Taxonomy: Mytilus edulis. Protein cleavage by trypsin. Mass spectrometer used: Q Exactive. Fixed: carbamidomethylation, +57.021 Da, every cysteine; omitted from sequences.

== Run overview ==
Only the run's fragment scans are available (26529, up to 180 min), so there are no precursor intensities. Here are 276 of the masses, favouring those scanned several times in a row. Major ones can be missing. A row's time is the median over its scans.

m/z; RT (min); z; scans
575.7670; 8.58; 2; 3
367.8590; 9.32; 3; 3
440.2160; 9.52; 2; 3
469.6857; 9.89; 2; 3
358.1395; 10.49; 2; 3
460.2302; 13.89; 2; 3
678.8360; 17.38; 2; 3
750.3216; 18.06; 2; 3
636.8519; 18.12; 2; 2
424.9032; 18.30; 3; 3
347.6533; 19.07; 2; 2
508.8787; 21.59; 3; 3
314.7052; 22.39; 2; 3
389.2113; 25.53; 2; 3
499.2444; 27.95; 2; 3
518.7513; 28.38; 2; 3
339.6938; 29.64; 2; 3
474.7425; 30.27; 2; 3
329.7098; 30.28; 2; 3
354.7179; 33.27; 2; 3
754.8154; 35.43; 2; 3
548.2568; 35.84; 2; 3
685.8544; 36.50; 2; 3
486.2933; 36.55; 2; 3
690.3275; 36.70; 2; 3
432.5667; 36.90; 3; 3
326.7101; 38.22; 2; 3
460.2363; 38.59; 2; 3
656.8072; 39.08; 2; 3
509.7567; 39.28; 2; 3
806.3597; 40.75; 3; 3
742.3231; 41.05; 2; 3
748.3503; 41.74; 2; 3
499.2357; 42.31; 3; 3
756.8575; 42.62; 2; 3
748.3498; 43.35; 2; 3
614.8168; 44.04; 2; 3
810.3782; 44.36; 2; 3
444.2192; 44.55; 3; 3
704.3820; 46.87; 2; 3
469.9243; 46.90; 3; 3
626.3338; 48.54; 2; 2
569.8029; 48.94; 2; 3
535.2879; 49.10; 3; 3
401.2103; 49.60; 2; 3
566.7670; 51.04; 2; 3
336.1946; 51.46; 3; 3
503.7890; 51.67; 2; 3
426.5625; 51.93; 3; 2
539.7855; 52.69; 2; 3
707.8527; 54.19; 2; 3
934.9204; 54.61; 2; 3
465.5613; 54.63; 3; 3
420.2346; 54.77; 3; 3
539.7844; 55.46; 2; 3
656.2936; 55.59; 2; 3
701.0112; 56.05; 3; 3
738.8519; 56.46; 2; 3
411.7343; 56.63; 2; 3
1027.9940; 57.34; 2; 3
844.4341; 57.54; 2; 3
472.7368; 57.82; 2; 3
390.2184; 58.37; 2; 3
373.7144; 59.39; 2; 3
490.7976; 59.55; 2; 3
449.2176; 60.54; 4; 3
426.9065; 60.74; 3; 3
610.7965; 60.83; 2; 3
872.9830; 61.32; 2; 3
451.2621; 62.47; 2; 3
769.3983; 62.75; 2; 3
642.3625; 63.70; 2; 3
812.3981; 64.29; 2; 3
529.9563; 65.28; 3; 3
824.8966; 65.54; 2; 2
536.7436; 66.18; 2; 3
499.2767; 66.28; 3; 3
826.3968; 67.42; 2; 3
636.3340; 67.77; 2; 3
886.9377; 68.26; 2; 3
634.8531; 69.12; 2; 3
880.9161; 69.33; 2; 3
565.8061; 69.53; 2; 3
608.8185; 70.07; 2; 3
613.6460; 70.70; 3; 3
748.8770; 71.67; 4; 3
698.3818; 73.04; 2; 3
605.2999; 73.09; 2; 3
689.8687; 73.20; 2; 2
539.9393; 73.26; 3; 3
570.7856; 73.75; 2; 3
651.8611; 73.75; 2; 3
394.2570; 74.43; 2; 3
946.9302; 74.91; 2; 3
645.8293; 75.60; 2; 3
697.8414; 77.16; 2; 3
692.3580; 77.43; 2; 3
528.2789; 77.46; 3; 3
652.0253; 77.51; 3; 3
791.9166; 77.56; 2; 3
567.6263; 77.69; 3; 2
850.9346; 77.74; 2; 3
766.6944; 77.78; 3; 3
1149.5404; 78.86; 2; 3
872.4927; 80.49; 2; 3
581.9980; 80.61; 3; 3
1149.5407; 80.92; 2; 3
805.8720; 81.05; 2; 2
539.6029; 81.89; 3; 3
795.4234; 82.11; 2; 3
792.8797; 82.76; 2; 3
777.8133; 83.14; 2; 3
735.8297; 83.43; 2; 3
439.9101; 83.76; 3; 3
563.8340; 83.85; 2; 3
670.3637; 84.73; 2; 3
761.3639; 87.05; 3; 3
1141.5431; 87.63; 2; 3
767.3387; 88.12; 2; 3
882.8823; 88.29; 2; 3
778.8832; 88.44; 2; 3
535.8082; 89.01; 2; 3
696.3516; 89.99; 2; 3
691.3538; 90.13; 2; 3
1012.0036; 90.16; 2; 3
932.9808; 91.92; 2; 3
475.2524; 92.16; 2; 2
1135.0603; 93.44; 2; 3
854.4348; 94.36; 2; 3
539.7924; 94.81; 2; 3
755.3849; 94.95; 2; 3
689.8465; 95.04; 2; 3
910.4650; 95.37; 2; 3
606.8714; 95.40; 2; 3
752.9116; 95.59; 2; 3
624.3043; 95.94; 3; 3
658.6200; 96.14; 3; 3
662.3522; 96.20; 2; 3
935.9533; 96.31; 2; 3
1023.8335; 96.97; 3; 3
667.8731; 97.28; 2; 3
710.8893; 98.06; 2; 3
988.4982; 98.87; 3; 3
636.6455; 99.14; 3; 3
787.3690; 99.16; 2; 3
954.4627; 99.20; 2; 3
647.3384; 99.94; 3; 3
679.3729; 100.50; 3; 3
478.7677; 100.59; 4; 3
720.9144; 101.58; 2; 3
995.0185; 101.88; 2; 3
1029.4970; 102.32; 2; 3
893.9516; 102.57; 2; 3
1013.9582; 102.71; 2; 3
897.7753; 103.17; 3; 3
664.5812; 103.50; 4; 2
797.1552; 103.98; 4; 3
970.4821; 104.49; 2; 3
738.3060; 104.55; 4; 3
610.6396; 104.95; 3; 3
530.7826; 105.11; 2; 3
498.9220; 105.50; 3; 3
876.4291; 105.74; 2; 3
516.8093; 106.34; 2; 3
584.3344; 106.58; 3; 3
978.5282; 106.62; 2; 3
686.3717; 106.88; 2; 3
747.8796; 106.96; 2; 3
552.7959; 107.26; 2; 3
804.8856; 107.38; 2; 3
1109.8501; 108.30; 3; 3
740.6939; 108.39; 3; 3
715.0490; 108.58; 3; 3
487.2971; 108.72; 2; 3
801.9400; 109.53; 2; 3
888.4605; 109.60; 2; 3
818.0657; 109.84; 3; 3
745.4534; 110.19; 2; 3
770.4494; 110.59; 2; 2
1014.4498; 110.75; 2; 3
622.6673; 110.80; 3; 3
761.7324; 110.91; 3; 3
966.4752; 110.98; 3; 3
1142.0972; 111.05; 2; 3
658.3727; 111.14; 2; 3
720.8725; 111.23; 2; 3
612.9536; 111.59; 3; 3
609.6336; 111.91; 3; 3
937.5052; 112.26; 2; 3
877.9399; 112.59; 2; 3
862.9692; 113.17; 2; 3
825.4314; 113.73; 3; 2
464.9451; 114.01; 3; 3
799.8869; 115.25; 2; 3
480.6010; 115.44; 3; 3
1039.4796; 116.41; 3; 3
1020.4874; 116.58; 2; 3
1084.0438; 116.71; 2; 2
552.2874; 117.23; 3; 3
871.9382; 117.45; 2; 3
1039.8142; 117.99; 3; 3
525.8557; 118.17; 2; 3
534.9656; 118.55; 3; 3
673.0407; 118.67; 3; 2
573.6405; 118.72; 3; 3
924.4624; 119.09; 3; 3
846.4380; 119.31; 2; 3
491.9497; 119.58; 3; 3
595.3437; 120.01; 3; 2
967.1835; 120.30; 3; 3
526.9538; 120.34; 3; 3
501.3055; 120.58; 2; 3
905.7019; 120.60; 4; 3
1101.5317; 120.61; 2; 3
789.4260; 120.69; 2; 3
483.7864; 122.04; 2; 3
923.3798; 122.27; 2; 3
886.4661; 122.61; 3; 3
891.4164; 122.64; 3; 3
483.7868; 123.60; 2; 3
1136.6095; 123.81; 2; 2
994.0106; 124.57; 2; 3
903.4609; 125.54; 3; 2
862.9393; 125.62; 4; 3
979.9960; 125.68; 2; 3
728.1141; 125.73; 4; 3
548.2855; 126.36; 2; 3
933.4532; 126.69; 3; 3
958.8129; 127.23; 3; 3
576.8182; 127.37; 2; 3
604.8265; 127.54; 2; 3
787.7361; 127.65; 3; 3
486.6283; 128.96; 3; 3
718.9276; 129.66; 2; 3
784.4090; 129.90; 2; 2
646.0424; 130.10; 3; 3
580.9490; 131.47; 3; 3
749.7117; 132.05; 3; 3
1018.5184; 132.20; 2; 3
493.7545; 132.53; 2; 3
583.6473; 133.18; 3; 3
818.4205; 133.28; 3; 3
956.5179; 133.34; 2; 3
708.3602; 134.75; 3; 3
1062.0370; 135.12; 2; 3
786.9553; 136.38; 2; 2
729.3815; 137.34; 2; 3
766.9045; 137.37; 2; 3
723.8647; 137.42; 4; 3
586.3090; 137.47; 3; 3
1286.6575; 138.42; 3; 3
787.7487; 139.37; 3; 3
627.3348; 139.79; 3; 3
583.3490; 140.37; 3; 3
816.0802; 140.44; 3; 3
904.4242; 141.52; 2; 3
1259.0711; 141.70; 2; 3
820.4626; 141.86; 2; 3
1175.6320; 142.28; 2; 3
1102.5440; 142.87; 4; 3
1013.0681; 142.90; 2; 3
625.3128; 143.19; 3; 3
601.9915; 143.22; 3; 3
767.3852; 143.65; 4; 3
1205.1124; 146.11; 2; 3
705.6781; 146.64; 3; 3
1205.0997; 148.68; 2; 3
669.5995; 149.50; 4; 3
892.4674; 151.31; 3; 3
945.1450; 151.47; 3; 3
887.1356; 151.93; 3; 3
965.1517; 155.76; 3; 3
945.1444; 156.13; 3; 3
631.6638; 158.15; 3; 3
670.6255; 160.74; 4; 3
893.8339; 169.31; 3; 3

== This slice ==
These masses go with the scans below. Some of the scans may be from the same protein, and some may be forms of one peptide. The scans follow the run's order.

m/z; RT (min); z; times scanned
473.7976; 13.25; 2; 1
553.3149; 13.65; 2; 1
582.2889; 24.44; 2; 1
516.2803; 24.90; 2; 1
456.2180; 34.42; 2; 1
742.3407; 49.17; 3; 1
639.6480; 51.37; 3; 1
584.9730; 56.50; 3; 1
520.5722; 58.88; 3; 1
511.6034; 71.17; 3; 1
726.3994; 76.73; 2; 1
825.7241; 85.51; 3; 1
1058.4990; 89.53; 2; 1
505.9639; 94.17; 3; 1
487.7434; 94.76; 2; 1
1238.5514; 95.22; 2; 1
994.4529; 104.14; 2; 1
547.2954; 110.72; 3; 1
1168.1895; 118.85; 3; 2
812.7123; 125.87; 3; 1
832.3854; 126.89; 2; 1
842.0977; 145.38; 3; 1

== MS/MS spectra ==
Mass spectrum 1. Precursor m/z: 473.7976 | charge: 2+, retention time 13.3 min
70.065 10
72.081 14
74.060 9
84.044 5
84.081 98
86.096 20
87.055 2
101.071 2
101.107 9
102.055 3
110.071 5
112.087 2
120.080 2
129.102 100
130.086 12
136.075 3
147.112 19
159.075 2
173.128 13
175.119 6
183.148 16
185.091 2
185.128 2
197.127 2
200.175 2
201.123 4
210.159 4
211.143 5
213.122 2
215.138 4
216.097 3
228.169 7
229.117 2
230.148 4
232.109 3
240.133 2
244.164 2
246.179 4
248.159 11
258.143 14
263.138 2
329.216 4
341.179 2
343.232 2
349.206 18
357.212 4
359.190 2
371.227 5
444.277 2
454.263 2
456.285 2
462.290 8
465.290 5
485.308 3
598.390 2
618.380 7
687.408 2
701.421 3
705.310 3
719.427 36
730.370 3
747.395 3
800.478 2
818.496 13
First choice: KVTGVITTK (90%)
From: Oxysterol-binding protein (MEDL_33886, A0A8S3SNY9)
Identified fragments:
mz,ion
72.081,V immonium
74.060,T immonium
84.081,K-NH3 immonium
86.096,L/I immonium
101.107,a1
129.102,y1-H2O
130.086,y1-NH3
147.112,y1
200.175,a2
210.159,b2-H2O
211.143,b2-NH3
228.169,b2
230.148,y2-H2O
240.133,VTG-H2O internal
248.159,y2
258.143,VTG internal
329.216,b3
349.206,y3
357.212,VTGV internal
371.227,TGVI internal
444.277,y4-H2O
462.290,y4
465.290,precursor-NH3++
485.308,b5
598.390,b6
618.380,y6
701.421,y7-H2O
719.427,y7
800.478,b8
818.496,y8

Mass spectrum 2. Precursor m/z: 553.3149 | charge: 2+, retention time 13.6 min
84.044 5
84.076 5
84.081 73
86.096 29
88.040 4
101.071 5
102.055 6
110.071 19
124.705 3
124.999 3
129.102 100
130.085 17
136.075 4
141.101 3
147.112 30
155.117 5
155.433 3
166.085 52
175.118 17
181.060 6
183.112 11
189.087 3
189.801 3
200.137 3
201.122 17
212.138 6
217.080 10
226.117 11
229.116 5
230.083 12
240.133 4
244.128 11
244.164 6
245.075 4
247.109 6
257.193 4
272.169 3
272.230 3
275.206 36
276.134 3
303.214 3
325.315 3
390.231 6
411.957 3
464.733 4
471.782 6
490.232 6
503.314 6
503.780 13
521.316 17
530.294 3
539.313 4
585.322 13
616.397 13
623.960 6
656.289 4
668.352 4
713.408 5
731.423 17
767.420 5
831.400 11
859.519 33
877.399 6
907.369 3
First choice: VM(ox)KDILDKK (90%)
From: HSP90A (MEDL_57432, A0A8S3UNI6)
Identified fragments:
mz,ion
84.081,K-NH3 immonium
86.096,L/I immonium
88.040,D immonium
129.102,y1-H2O
130.085,y1-NH3
147.112,y1
183.112,b2-CH4SO
247.109,b2
257.193,y2-H2O
275.206,y2
390.231,y3
471.782,y8-CH4SO++
490.232,b4
503.314,y4
503.780,y8++
521.316,precursor-CH4SO++
539.313,b5-CH4SO
616.397,y5
713.408,y6-H2O
731.423,y6
767.420,b7-CH4SO
859.519,y7

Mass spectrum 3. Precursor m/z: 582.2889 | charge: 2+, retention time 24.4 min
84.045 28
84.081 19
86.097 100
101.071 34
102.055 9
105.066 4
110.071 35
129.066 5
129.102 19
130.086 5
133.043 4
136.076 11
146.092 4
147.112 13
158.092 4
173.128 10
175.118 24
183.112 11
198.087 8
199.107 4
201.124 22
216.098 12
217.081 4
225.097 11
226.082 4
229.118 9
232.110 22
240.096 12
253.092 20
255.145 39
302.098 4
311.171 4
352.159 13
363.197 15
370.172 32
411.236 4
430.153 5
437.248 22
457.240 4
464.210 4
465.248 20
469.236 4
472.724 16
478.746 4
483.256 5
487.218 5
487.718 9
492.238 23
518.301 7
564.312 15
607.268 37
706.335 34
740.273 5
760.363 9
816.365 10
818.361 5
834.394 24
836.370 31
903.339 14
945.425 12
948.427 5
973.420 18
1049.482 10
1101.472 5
First choice: LSQQVDESTR as its M+1 isotope (99%)
From: ABCC4 (MEDL_68460, A0A8S3VP58)
Identified fragments:
mz,ion
84.045,E-H2O immonium
86.097,L/I immonium
101.071,Q immonium
102.055,E immonium
158.092,y1-NH3
173.128,a2
175.118,y1
183.112,b2-H2O
201.124,b2
311.171,b3-H2O
363.197,y3
457.240,b4
472.724,y8-H2O++
492.238,y4
607.268,y5
706.335,y6
834.394,y7
945.425,y8-NH3
1049.482,y9

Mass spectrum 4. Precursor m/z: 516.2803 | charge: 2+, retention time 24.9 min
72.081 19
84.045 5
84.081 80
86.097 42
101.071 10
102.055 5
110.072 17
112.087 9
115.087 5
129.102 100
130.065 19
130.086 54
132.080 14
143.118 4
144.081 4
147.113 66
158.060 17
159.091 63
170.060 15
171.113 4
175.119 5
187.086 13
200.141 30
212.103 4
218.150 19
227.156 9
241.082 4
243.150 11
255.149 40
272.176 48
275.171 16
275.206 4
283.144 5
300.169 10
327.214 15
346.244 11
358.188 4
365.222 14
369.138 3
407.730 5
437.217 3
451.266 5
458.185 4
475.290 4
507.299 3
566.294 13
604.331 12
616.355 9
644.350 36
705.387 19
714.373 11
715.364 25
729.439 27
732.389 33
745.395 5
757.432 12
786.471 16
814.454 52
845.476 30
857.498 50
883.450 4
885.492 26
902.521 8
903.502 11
First choice: WLQEEAKK (99%)
From: Elongation factor Ts, mitochondrial (MEDL_53439, A0A8S3U5U0)
Identified fragments:
mz,ion
84.045,E-H2O immonium
84.081,K-NH3 immonium
86.097,L/I immonium
101.071,Q immonium
102.055,E immonium
129.102,y1-H2O
130.086,y1-NH3
147.113,y1
159.091,W immonium
272.176,a2
275.206,y2
300.169,b2
346.244,y3
358.188,y6-NH3++
458.185,QEEA internal
475.290,y4
604.331,y5
714.373,y6-H2O
715.364,y6-NH3
732.389,y6
845.476,y7
Another precursor seems to contribute: VARPYGLGAK/2 at m/z 516.30, with b2 171.113, y2 218.150, y3 275.171, b3 327.214, b6 644.350, b7 757.432, b8 814.454, b9 885.492

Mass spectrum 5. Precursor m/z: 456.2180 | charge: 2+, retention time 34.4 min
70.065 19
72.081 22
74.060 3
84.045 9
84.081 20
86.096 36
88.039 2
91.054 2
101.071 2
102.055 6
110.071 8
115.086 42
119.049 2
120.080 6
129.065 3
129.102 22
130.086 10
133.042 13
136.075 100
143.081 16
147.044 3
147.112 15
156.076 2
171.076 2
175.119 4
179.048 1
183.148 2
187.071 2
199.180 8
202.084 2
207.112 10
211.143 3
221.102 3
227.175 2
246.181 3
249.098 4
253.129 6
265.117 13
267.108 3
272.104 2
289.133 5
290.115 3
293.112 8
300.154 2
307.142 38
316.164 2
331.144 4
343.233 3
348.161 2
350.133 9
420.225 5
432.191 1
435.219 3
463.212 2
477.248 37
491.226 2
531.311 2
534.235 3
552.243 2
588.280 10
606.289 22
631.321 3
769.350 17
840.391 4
First choice: AAYEGLCK (99%)
From: HSP90A (MEDL_57432, A0A8S3UNI6)
Identified fragments:
mz,ion
84.045,E-H2O immonium
84.081,K-NH3 immonium
86.096,L/I immonium
102.055,E immonium
115.086,a2
129.102,y1-H2O
130.086,y1-NH3
133.042,C(cam) immonium
136.075,Y immonium
143.081,b2
147.112,y1
187.071,EG internal
265.117,YE-CO internal
289.133,y2-H2O
290.115,y2-NH3
293.112,YE internal
300.154,EGL internal
307.142,y2
331.144,GLC internal
350.133,YEG internal
420.225,y3
477.248,y4
588.280,y5-H2O
606.289,y5
769.350,y6
840.391,y7

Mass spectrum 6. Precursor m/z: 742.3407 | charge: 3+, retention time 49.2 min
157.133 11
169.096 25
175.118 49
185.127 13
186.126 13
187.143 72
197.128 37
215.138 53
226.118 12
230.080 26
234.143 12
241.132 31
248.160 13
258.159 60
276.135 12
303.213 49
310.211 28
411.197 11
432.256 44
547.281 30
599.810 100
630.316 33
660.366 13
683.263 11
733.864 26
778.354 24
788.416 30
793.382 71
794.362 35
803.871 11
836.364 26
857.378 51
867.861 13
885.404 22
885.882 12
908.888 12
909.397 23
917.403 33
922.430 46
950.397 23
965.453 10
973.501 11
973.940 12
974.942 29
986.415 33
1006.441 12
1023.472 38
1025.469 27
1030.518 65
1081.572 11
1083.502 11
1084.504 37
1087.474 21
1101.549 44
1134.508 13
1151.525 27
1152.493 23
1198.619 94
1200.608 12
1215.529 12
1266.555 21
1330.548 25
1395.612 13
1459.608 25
First choice: ITLYM(ox)KEDQTEYM(ox)DEKR (99%)
From: HSP90A (MEDL_57432, A0A8S3UNI6)
Identified fragments:
mz,ion
175.118,y1
187.143,a2
197.128,b2-H2O
215.138,b2
303.213,y2
310.211,b3-H2O
432.256,y3
547.281,y4
630.316,y5-CH4SO
793.382,y6-CH4SO
857.378,y6
867.861,y13++
986.415,y7
1023.472,y8-CH4SO
1087.474,y8
1151.525,y9-CH4SO
1215.529,y9
1266.555,y10-CH4SO
1330.548,y10
1459.608,y11

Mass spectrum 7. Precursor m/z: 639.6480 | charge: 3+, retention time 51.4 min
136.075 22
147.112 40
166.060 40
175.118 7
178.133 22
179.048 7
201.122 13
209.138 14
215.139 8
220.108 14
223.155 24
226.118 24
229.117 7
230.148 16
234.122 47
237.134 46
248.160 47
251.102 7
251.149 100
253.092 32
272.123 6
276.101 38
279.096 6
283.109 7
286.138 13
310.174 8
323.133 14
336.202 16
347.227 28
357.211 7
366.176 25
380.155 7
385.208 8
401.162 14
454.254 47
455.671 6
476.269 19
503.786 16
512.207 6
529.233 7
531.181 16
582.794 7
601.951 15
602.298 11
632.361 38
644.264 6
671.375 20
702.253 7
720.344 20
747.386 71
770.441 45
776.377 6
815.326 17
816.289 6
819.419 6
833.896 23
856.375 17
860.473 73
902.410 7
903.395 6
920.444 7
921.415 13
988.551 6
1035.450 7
First choice: LHDYDGNNKLDGVEVTK (99%)
From: MCFD2 (MEDL_61994, A0A8S3UVV8)
Identified fragments:
mz,ion
136.075,Y immonium
147.112,y1
201.122,VT internal
223.155,a2
229.117,LD internal
230.148,y2-H2O
248.160,y2
251.102,DY-CO internal
251.149,b2
253.092,HD internal
272.123,DGV internal
279.096,DY internal
286.138,LDG internal
347.227,y3
357.211,KLD internal
366.176,b3
385.208,LDGV internal
401.162,DGVE internal
476.269,y4
529.233,b4
531.181,HDYD internal
601.951,y16+++
632.361,y6
644.264,b5
747.386,y7
776.377,y14++
815.326,b7
833.896,y15++
860.473,y8

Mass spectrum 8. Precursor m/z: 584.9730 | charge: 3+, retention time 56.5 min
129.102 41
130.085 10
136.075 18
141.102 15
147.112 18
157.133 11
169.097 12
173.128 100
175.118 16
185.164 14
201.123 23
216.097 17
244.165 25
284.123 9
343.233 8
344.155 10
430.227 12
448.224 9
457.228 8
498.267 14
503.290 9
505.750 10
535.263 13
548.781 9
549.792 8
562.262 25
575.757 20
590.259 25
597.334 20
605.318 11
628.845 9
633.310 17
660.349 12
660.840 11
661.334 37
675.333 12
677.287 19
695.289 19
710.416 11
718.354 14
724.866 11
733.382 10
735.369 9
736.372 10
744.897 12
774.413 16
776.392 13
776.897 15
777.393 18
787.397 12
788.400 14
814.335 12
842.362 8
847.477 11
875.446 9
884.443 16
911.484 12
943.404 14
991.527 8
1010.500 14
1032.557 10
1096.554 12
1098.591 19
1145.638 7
First choice: SLSQQLGQHIVGM(ox)NPK (99%)
From: Elongation factor Ts, mitochondrial (MEDL_53439, A0A8S3U5U0)
Identified fragments:
mz,ion
129.102,y1-H2O
130.085,y1-NH3
147.112,y1
173.128,a2
201.123,b2
244.165,y2
344.155,SQQ internal
498.267,y5-CH4SO
548.781,y10++
562.262,y5
597.334,y6-CH4SO
605.318,y11++
660.840,y12-NH3++
661.334,y6
710.416,y7-CH4SO
724.866,y13-NH3++
733.382,y13++
744.897,y14-CH4SO++
774.413,y7
776.897,y14++
777.393,y14++ iso1
847.477,y8-CH4SO
911.484,y8
1032.557,y10-CH4SO
1096.554,y10
1145.638,y11-CH4SO

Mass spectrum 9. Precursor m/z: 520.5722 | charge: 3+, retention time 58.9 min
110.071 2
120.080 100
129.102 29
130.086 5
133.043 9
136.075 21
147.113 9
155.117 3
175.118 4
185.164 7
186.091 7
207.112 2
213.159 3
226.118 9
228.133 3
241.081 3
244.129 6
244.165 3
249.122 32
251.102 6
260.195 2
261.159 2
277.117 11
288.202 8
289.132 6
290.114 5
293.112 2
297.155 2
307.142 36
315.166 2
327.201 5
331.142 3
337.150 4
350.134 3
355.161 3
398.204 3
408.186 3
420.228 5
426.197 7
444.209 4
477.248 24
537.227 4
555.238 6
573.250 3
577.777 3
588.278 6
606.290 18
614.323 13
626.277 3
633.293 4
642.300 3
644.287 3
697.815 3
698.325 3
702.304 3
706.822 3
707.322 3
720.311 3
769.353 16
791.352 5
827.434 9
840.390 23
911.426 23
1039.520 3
Relative to scan 5, this peptide measures about 648.27 Da heavier. Recurring here: that scan's y1, y2, y3, y4, y5, y6 and y7. Moved by the same mass: that scan's b2 to 791.352 (b7 here).
First choice: FEEDKAAYEGLCK (99%)
From: HSP90A (MEDL_57432, A0A8S3UNI6)
Identified fragments:
mz,ion
120.080,F immonium
129.102,y1-H2O
130.086,y1-NH3
133.043,C(cam) immonium
136.075,Y immonium
147.113,y1
244.129,DK internal
249.122,a2
277.117,b2
289.132,y2-H2O
290.114,y2-NH3
293.112,YE internal
307.142,y2
315.166,DKA internal
331.142,GLC internal
350.134,YEG internal
420.228,y3
444.209,EDKA internal
477.248,y4
577.777,y10++
588.278,y5-H2O
606.290,y5
633.293,y11-H2O++
642.300,y11++
697.815,y12-H2O++
702.304,b6-H2O
706.822,y12++
707.322,y12++ iso1
720.311,b6
769.353,y6
791.352,b7
840.390,y7
911.426,y8
1039.520,y9

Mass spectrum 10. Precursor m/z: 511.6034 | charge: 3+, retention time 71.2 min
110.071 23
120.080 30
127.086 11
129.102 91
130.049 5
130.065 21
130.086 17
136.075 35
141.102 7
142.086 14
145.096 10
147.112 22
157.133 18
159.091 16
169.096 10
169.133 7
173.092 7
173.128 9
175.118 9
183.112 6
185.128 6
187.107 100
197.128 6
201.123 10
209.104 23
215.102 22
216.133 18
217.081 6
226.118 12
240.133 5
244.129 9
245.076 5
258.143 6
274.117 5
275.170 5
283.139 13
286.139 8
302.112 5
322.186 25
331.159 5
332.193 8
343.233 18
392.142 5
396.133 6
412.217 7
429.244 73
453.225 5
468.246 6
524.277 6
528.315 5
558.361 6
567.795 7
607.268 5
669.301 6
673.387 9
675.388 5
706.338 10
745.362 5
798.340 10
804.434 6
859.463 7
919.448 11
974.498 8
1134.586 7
First choice: DVAISKDEFVPGQK (99%)
From: phytanoyl-CoA dioxygenase (MEDL_56476, A0A8S3UQ27)
Identified fragments:
mz,ion
120.080,F immonium
129.102,y1-H2O
130.086,y1-NH3
147.112,y1
187.107,a2
215.102,b2
258.143,a3
275.170,y2
283.139,PGQ internal
286.139,b3
331.159,SKD internal
332.193,y3
392.142,DEF internal
412.217,y4-NH3
429.244,y4
468.246,b5-H2O
524.277,y9++
528.315,y5
567.795,y10++
675.388,y6
804.434,y7
919.448,y8
1134.586,y10

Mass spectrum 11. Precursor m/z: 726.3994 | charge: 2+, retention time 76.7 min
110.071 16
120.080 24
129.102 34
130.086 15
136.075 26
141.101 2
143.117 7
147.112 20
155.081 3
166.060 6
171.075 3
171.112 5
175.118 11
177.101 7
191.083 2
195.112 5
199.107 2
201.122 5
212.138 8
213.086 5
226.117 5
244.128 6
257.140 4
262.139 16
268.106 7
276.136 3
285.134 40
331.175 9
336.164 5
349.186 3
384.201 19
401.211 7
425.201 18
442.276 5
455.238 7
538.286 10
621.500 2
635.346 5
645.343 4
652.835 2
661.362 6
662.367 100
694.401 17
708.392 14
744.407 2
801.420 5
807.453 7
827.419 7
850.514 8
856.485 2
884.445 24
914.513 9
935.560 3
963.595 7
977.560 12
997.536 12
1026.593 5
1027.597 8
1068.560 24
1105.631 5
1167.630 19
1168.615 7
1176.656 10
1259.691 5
First choice: KM(ox)AQGLVGLIYDK (99%)
From: Elongation factor Ts, mitochondrial (MEDL_53439, A0A8S3U5U0)
Identified fragments:
mz,ion
129.102,y1-H2O
130.086,y1-NH3
136.075,Y immonium
147.112,y1
212.138,b2-CH4SO
244.128,y2-H2O
262.139,y2
276.136,b2
401.211,b8++
425.201,y3
538.286,y4
645.343,b6
694.401,precursor-CH4SO++
708.392,y6
744.407,b7
801.420,b8
807.453,y7
850.514,b9-CH4SO
914.513,b9
963.595,b10-CH4SO
977.560,y9
1027.597,b10
1105.631,y10
1176.656,y11
1259.691,y12-CH4SO

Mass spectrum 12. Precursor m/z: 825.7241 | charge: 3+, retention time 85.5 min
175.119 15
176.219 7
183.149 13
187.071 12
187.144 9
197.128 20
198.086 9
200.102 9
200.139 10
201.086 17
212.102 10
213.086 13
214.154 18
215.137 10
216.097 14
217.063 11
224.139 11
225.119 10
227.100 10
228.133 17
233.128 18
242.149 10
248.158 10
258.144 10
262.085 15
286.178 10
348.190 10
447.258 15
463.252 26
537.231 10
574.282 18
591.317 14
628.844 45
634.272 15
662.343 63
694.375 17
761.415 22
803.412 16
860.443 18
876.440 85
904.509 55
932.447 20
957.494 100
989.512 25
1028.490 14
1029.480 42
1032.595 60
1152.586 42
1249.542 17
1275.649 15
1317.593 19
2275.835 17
First choice: ITSNAM(ox)INACTEYLDVAQSQTK as its M+1 isotope (90%)
From: Oxysterol-binding protein (MEDL_33886, A0A8S3SNY9)
Identified fragments:
mz,ion
187.144,a2
197.128,b2-H2O
215.137,b2
248.158,y2
463.252,y4
574.282,y5-NH3
591.317,y5
662.343,y6
761.415,y7
876.440,y8
932.447,b9
989.512,y9
1152.586,y10

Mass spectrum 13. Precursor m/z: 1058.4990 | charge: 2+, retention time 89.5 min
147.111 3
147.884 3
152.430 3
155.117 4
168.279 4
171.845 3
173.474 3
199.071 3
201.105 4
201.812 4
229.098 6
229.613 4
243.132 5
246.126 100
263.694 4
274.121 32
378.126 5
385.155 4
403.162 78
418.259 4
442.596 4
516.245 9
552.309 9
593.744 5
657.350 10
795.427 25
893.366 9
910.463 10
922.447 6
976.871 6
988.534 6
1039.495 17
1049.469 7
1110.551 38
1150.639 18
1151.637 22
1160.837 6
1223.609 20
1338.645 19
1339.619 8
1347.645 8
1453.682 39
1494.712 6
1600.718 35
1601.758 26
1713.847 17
First choice: CIELFDDIAEDKDNYKK (99%)
From: HSP90A (MEDL_57432, A0A8S3UNI6)
Identified fragments:
mz,ion
147.111,y1
243.132,IE internal
246.126,a2
274.121,b2
378.126,FDD internal
385.155,b3-H2O
403.162,b3
516.245,b4
552.309,y4
795.427,y6
893.366,b7
910.463,y7
1039.495,y8
1049.469,precursor-H2O++
1110.551,y9
1223.609,y10
1338.645,y11
1453.682,y12
1600.718,y13
1713.847,y14

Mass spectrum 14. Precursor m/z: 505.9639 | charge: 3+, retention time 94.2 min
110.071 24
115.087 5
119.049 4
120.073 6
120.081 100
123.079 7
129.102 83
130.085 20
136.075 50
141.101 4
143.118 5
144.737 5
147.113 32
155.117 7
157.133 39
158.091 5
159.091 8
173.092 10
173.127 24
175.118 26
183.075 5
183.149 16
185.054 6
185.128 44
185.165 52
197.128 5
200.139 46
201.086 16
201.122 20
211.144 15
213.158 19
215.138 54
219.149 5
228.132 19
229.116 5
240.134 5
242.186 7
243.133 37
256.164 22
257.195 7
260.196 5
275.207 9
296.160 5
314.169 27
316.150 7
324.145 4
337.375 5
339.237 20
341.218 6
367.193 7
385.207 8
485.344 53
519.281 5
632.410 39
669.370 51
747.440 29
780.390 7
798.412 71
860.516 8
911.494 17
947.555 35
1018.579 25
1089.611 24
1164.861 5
First choice: IEALAASIDFPLKK (99%)
From: CAAX prenyl protease (MEDL_49156, A0A8S3TYI6)
Identified fragments:
mz,ion
120.081,F immonium
129.102,y1-H2O
130.085,y1-NH3
147.113,y1
215.138,a2
243.133,b2
256.164,ALA internal
257.195,y2-H2O
275.207,y2
296.160,b3-H2O
314.169,b3
316.150,SID internal
339.237,PLK internal
385.207,EALA internal
485.344,y4
632.410,y5
747.440,y6
860.516,y7
947.555,y8
1018.579,y9
1089.611,y10

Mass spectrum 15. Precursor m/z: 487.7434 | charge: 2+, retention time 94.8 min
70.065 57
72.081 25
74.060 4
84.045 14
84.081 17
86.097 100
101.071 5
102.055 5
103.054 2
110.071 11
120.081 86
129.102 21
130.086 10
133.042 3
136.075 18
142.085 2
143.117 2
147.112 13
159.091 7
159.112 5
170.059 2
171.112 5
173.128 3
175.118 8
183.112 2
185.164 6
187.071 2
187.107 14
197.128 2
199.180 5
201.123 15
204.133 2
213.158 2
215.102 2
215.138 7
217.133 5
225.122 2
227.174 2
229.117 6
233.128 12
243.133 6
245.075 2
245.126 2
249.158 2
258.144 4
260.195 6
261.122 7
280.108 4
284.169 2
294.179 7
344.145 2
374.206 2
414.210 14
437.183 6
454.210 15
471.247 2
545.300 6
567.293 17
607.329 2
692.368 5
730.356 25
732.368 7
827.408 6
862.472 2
First choice: FPYLCFK (99%)
From: Elongation factor Ts, mitochondrial (MEDL_53439, A0A8S3U5U0)
Identified fragments:
mz,ion
70.065,P immonium
84.081,K-NH3 immonium
86.097,L/I immonium
120.081,F immonium
129.102,y1-H2O
130.086,y1-NH3
133.042,C(cam) immonium
136.075,Y immonium
147.112,y1
217.133,a2
233.128,PY-CO internal
245.126,b2
261.122,PY internal
294.179,y2
374.206,PYL internal
414.210,y6++
437.183,y3-NH3
454.210,y3
567.293,y4
730.356,y5
827.408,y6

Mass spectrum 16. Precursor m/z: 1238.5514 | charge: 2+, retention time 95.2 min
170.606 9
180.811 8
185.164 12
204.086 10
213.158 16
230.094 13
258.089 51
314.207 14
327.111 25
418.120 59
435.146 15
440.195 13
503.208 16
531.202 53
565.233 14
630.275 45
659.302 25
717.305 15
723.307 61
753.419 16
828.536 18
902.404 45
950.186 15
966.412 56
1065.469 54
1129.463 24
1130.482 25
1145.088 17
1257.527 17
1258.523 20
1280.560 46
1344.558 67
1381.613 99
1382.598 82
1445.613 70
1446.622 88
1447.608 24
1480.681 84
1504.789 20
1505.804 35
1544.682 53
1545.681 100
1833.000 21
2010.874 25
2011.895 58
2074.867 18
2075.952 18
First choice: LVTSPCCIVTSQYGWSANM(ox)ER as its M+1 isotope (80%); or something else (20%)
From: HSP90A (MEDL_57432, A0A8S3UNI6), if the peptide is right
Identified fragments:
mz,ion
185.164,a2
213.158,b2
314.207,b3
418.120,PCC internal
531.202,PCCI internal
565.233,y4
630.275,PCCIV internal
723.307,y6
902.404,y8-CH4SO
966.412,y8
1065.469,y9-CH4SO
1129.463,y9
1257.527,y10
1258.523,y10 iso1
1280.560,y11-CH4SO
1344.558,y11
1381.613,y12-CH4SO
1445.613,y12
1446.622,y12 iso1
1480.681,y13-CH4SO
1544.682,y13
1545.681,y13 iso1
2010.874,y17-CH4SO
2074.867,y17

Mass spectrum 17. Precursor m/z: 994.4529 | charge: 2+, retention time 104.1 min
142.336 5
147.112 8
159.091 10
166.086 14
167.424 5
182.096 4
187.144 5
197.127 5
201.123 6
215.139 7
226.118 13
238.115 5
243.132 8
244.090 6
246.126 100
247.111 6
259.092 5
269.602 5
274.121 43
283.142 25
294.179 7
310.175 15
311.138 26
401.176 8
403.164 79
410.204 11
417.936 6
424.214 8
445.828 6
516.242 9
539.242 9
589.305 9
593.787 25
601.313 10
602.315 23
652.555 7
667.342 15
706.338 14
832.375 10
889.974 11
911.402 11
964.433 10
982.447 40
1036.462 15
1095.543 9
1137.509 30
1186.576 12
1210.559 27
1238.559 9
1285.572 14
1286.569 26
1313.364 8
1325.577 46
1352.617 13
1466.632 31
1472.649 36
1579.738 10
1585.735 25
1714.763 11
Against scan 13, this peptide measures about 128.09 Da lighter. Recurring here: scan 13's b2, b3, b4 and y1. Shifted by that mass: scan 13's y4 to 424.214 (y3 here), y6 to 667.342 (y5 here), y8 to 911.402 (y7 here), y9 to 982.447 (y8 here), y11 to 1210.559 (y10 here).
First choice: CIELFDDIAEDKDNYK (99%)
From: HSP90A (MEDL_57432, A0A8S3UNI6)
Identified fragments:
mz,ion
147.112,y1
215.139,IE-CO internal
243.132,IE internal
246.126,a2
274.121,b2
310.175,y2
403.164,b3
424.214,y3
516.242,b4
539.242,y4
667.342,y5
911.402,y7
964.433,y8-H2O
982.447,y8
1095.543,y9
1210.559,y10
1325.577,y11
1472.649,y12
1585.735,y13
1714.763,y14

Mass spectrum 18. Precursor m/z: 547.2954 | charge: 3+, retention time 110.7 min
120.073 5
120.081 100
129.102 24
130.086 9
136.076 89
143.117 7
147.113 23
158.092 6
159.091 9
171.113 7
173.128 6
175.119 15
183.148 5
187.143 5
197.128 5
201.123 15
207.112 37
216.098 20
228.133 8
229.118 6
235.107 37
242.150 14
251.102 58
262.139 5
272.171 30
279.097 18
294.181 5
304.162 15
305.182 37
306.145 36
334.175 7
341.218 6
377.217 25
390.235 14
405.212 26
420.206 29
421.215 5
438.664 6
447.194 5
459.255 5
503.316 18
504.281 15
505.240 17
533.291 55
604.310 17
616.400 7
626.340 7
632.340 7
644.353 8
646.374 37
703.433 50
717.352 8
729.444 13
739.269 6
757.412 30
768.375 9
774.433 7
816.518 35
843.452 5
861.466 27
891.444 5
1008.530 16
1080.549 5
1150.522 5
First choice: YAAVVQFSQIIN(deam)GTK (99%)
From: Elongation factor Ts, mitochondrial (MEDL_53439, A0A8S3U5U0)
Identified fragments:
mz,ion
120.081,F immonium
129.102,y1-H2O
130.086,y1-NH3
136.076,Y immonium
143.117,AV-CO internal
147.113,y1
171.113,AV internal
201.123,IN(deam)-CO internal
207.112,a2
216.098,SQ internal
228.133,VQ internal
229.118,IN(deam) internal
235.107,b2
242.150,QI internal
305.182,y3
306.145,b3
341.218,AAVV internal
377.217,a4
405.212,b4
420.206,y4
504.281,b5
533.291,y5
632.340,b6
646.374,y6
757.412,y7-NH3
774.433,y7
843.452,y8-H2O
861.466,y8
1008.530,y9

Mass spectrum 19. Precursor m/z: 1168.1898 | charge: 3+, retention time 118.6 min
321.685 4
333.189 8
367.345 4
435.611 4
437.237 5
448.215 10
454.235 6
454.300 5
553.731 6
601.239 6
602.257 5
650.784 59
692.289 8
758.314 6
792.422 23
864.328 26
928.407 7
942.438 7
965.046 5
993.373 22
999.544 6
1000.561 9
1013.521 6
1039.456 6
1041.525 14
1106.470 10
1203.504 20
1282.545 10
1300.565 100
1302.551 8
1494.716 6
First choice: LGLGIDEEDVPVEQTTTEEM(ox)PPLEGDEDDASR (90%)
From: HSP90A (MEDL_57432, A0A8S3UNI6)
Identified fragments:
mz,ion
333.189,y3
437.237,PPLE internal
448.215,y4
454.300,b5
553.731,y10++
602.257,y11++
650.784,y12++
692.289,y6
864.328,y8
942.438,b9
993.373,y9
1041.525,b10
1106.470,y10
1203.504,y11
1282.545,y12-H2O
1300.565,y12
1494.716,b14

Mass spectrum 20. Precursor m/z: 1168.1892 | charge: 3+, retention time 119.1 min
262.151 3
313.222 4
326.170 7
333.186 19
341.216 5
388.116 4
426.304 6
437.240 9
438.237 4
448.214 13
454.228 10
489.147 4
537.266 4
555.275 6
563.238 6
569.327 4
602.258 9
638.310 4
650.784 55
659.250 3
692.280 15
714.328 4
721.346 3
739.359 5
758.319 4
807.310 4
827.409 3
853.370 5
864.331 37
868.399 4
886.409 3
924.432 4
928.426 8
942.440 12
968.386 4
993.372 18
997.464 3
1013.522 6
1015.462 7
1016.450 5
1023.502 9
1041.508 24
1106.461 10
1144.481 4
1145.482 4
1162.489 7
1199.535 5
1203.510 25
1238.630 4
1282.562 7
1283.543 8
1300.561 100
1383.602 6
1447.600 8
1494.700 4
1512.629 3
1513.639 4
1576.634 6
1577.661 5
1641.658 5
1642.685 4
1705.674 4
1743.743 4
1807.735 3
Same precursor as scan 19. Shared peaks include scan 19's y6, y8, y9, y10, y11, y11++, y12 and y12++.
First choice: LGLGIDEEDVPVEQTTTEEM(ox)PPLEGDEDDASR (99%)
From: HSP90A (MEDL_57432, A0A8S3UNI6)
Identified fragments:
mz,ion
262.151,y2
313.222,a4
326.170,PVE internal
333.186,y3
341.216,b4
437.240,PPLE internal
448.214,y4
454.228,PVEQ internal
489.147,DEED internal
555.275,PVEQT internal
563.238,y5
569.327,b6
602.258,y11++
650.784,y12++
692.280,y6
807.310,y7
827.409,b8
864.331,y8
924.432,b9-H2O
942.440,b9
993.372,y9
1023.502,b10-H2O
1041.508,b10
1106.461,y10
1203.510,y11
1282.562,y12-H2O
1283.543,y12-NH3
1300.561,y12
1383.602,y13-CH4SO
1447.600,y13
1576.634,y14
1705.674,y15

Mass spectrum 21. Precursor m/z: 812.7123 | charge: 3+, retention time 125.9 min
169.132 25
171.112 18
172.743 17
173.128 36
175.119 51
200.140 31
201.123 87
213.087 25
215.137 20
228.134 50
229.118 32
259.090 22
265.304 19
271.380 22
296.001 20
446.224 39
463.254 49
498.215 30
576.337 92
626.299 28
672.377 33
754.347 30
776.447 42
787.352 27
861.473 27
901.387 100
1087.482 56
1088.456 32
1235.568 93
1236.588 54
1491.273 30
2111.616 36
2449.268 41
First choice: KADDDLENWLNDDDSLIQTSK as its M+1 isotope (90%)
From: ADP-ribosylation factor GTPase-activating protein 1 (MEDL_34592, A0A8S3SWH1)
Identified fragments:
mz,ion
173.128,SL-CO internal
200.140,b2
201.123,SL internal
228.134,LN internal
229.118,DL internal
446.224,y4-NH3
463.254,y4
576.337,y5
776.447,y7
787.352,b7
901.387,b8
1087.482,b9
1235.568,y11

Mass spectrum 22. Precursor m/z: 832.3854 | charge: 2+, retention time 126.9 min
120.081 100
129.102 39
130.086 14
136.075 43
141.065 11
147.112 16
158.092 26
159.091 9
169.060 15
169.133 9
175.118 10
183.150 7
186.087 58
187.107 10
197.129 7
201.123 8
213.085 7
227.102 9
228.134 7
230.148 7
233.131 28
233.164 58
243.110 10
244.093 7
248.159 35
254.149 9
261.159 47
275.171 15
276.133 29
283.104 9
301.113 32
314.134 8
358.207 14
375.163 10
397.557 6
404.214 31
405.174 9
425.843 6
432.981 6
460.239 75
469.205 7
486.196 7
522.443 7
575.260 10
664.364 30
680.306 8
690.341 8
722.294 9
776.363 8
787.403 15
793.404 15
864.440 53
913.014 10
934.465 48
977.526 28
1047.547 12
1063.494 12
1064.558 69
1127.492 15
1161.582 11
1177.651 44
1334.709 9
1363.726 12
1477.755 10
First choice: FLFQEYLM(ox)DPDTK as its M+1 isotope (75%); or FLFQ(deam)EYLM(ox)DPDTK (20%)
From: Elongation factor Ts, mitochondrial (MEDL_53439, A0A8S3U5U0)
Identified fragments for the leading candidate:
mz,ion
120.081,F immonium
129.102,y1-H2O
130.086,y1-NH3
136.075,Y immonium
147.112,y1
230.148,y2-H2O
233.164,a2
248.159,y2
261.159,b2
314.134,PDT internal
405.174,FQE internal
460.239,y4
575.260,y5
722.294,y6
1063.494,y9-CH4SO
1127.492,y9

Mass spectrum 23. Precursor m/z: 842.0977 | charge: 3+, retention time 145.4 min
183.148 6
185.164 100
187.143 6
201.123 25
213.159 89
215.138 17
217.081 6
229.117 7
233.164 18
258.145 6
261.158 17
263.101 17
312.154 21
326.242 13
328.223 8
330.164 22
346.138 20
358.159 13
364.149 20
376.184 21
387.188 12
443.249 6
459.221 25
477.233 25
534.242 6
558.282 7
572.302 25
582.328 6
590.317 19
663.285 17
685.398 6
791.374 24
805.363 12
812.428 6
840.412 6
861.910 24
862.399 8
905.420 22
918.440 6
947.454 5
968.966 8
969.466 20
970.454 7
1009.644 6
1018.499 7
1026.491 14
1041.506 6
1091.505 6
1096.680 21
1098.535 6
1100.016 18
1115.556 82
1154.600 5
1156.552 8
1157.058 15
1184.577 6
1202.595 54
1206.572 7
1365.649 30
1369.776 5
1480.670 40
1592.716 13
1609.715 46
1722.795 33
First choice: IVLFDTLLEDYSPLNKEEEEK (99%)
From: CAAX prenyl protease (MEDL_49156, A0A8S3TYI6)
Identified fragments:
mz,ion
185.164,a2
187.143,TL-CO internal
213.159,b2
215.138,TL internal
217.081,DT internal
233.164,LF-CO internal
258.145,y2-H2O
261.158,LF internal
263.101,FD internal
312.154,DTL-H2O internal
326.242,b3
328.223,TLL internal
330.164,DTL internal
346.138,FDT-H2O internal
358.159,LED internal
364.149,FDT internal
376.184,LFD internal
387.188,y3-H2O
443.249,DTLL internal
477.233,LFDT internal
534.242,y4
558.282,y9++
663.285,y5
791.374,y6
805.363,y13++
861.910,y14++
905.420,y7
918.440,y15++
968.966,y16++
1018.499,y8
1026.491,y17++
1091.505,y18-NH3++
1098.535,y9-NH3
1100.016,y18++
1115.556,y9
1156.552,y19++
1157.058,y19++ iso1
1184.577,y10-H2O
1202.595,y10
1365.649,y11
1480.670,y12
1592.716,y13-NH3
1609.715,y13
1722.795,y14

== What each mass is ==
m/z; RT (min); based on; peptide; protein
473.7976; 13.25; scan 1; KVTGVITTK; Oxysterol-binding protein (A0A8S3SNY9)
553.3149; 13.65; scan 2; VM(ox)KDILDKK; HSP90A (A0A8S3UNI6)
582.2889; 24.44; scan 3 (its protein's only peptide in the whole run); LSQQVDESTR as its M+1 isotope; ABCC4 (A0A8S3VP58) (rests on one peptide)
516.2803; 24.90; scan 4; WLQEEAKK; Elongation factor Ts, mitochondrial (A0A8S3U5U0)
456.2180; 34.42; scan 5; AAYEGLCK; HSP90A (A0A8S3UNI6)
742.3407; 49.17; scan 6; ITLYM(ox)KEDQTEYM(ox)DEKR; HSP90A (A0A8S3UNI6)
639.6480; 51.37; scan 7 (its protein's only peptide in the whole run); LHDYDGNNKLDGVEVTK; MCFD2 (A0A8S3UVV8) (rests on one peptide)
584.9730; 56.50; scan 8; SLSQQLGQHIVGM(ox)NPK; Elongation factor Ts, mitochondrial (A0A8S3U5U0)
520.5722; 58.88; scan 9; FEEDKAAYEGLCK; HSP90A (A0A8S3UNI6)
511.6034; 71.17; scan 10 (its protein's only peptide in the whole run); DVAISKDEFVPGQK; phytanoyl-CoA dioxygenase (A0A8S3UQ27) (rests on one peptide)
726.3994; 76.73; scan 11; KM(ox)AQGLVGLIYDK; Elongation factor Ts, mitochondrial (A0A8S3U5U0)
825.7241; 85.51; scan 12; ITSNAM(ox)INACTEYLDVAQSQTK as its M+1 isotope; Oxysterol-binding protein (A0A8S3SNY9)
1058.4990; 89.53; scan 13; CIELFDDIAEDKDNYKK; HSP90A (A0A8S3UNI6)
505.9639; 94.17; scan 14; IEALAASIDFPLKK; CAAX prenyl protease (A0A8S3TYI6)
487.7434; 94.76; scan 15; FPYLCFK; Elongation factor Ts, mitochondrial (A0A8S3U5U0)
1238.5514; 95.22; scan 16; LVTSPCCIVTSQYGWSANM(ox)ER as its M+1 isotope (uncertain); HSP90A (A0A8S3UNI6), if the peptide is right
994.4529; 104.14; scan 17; CIELFDDIAEDKDNYK; HSP90A (A0A8S3UNI6)
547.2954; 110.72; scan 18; YAAVVQFSQIIN(deam)GTK; Elongation factor Ts, mitochondrial (A0A8S3U5U0)
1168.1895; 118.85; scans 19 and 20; LGLGIDEEDVPVEQTTTEEM(ox)PPLEGDEDDASR; HSP90A (A0A8S3UNI6)
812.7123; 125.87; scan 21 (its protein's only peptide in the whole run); KADDDLENWLNDDDSLIQTSK as its M+1 isotope; ADP-ribosylation factor GTPase-activating protein 1 (A0A8S3SWH1) (rests on one peptide)
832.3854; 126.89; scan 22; FLFQEYLM(ox)DPDTK as its M+1 isotope (uncertain); Elongation factor Ts, mitochondrial (A0A8S3U5U0)
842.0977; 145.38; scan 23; IVLFDTLLEDYSPLNKEEEEK; CAAX prenyl protease (A0A8S3TYI6)

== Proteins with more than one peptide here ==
- Scans 1 and 12: 2 peptides of Oxysterol-binding protein (MEDL_33886, A0A8S3SNY9). These scans cover residues 187-208 and 593-601 of its 771 residues.
- Scans 2, 5, 6, 9, 13, 17, 19 and 20: 7 peptides of HSP90A (MEDL_57432, A0A8S3UNI6). These scans cover residues 440-456, 669-685, 810-831 and 943-974 of its 979 residues. Scan 16 may belong here too.
- Scans 4, 8, 11, 15, 18 and 22: 6 peptides of Elongation factor Ts, mitochondrial (MEDL_53439, A0A8S3U5U0). These scans cover residues 49-55, 672-679, 692-704, 821-835, 841-856 and 922-934 of its 972 residues.
- Scans 14 and 23: 2 peptides of CAAX prenyl protease (MEDL_49156, A0A8S3TYI6). These scans cover residues 227-240 and 266-286 of its 477 residues.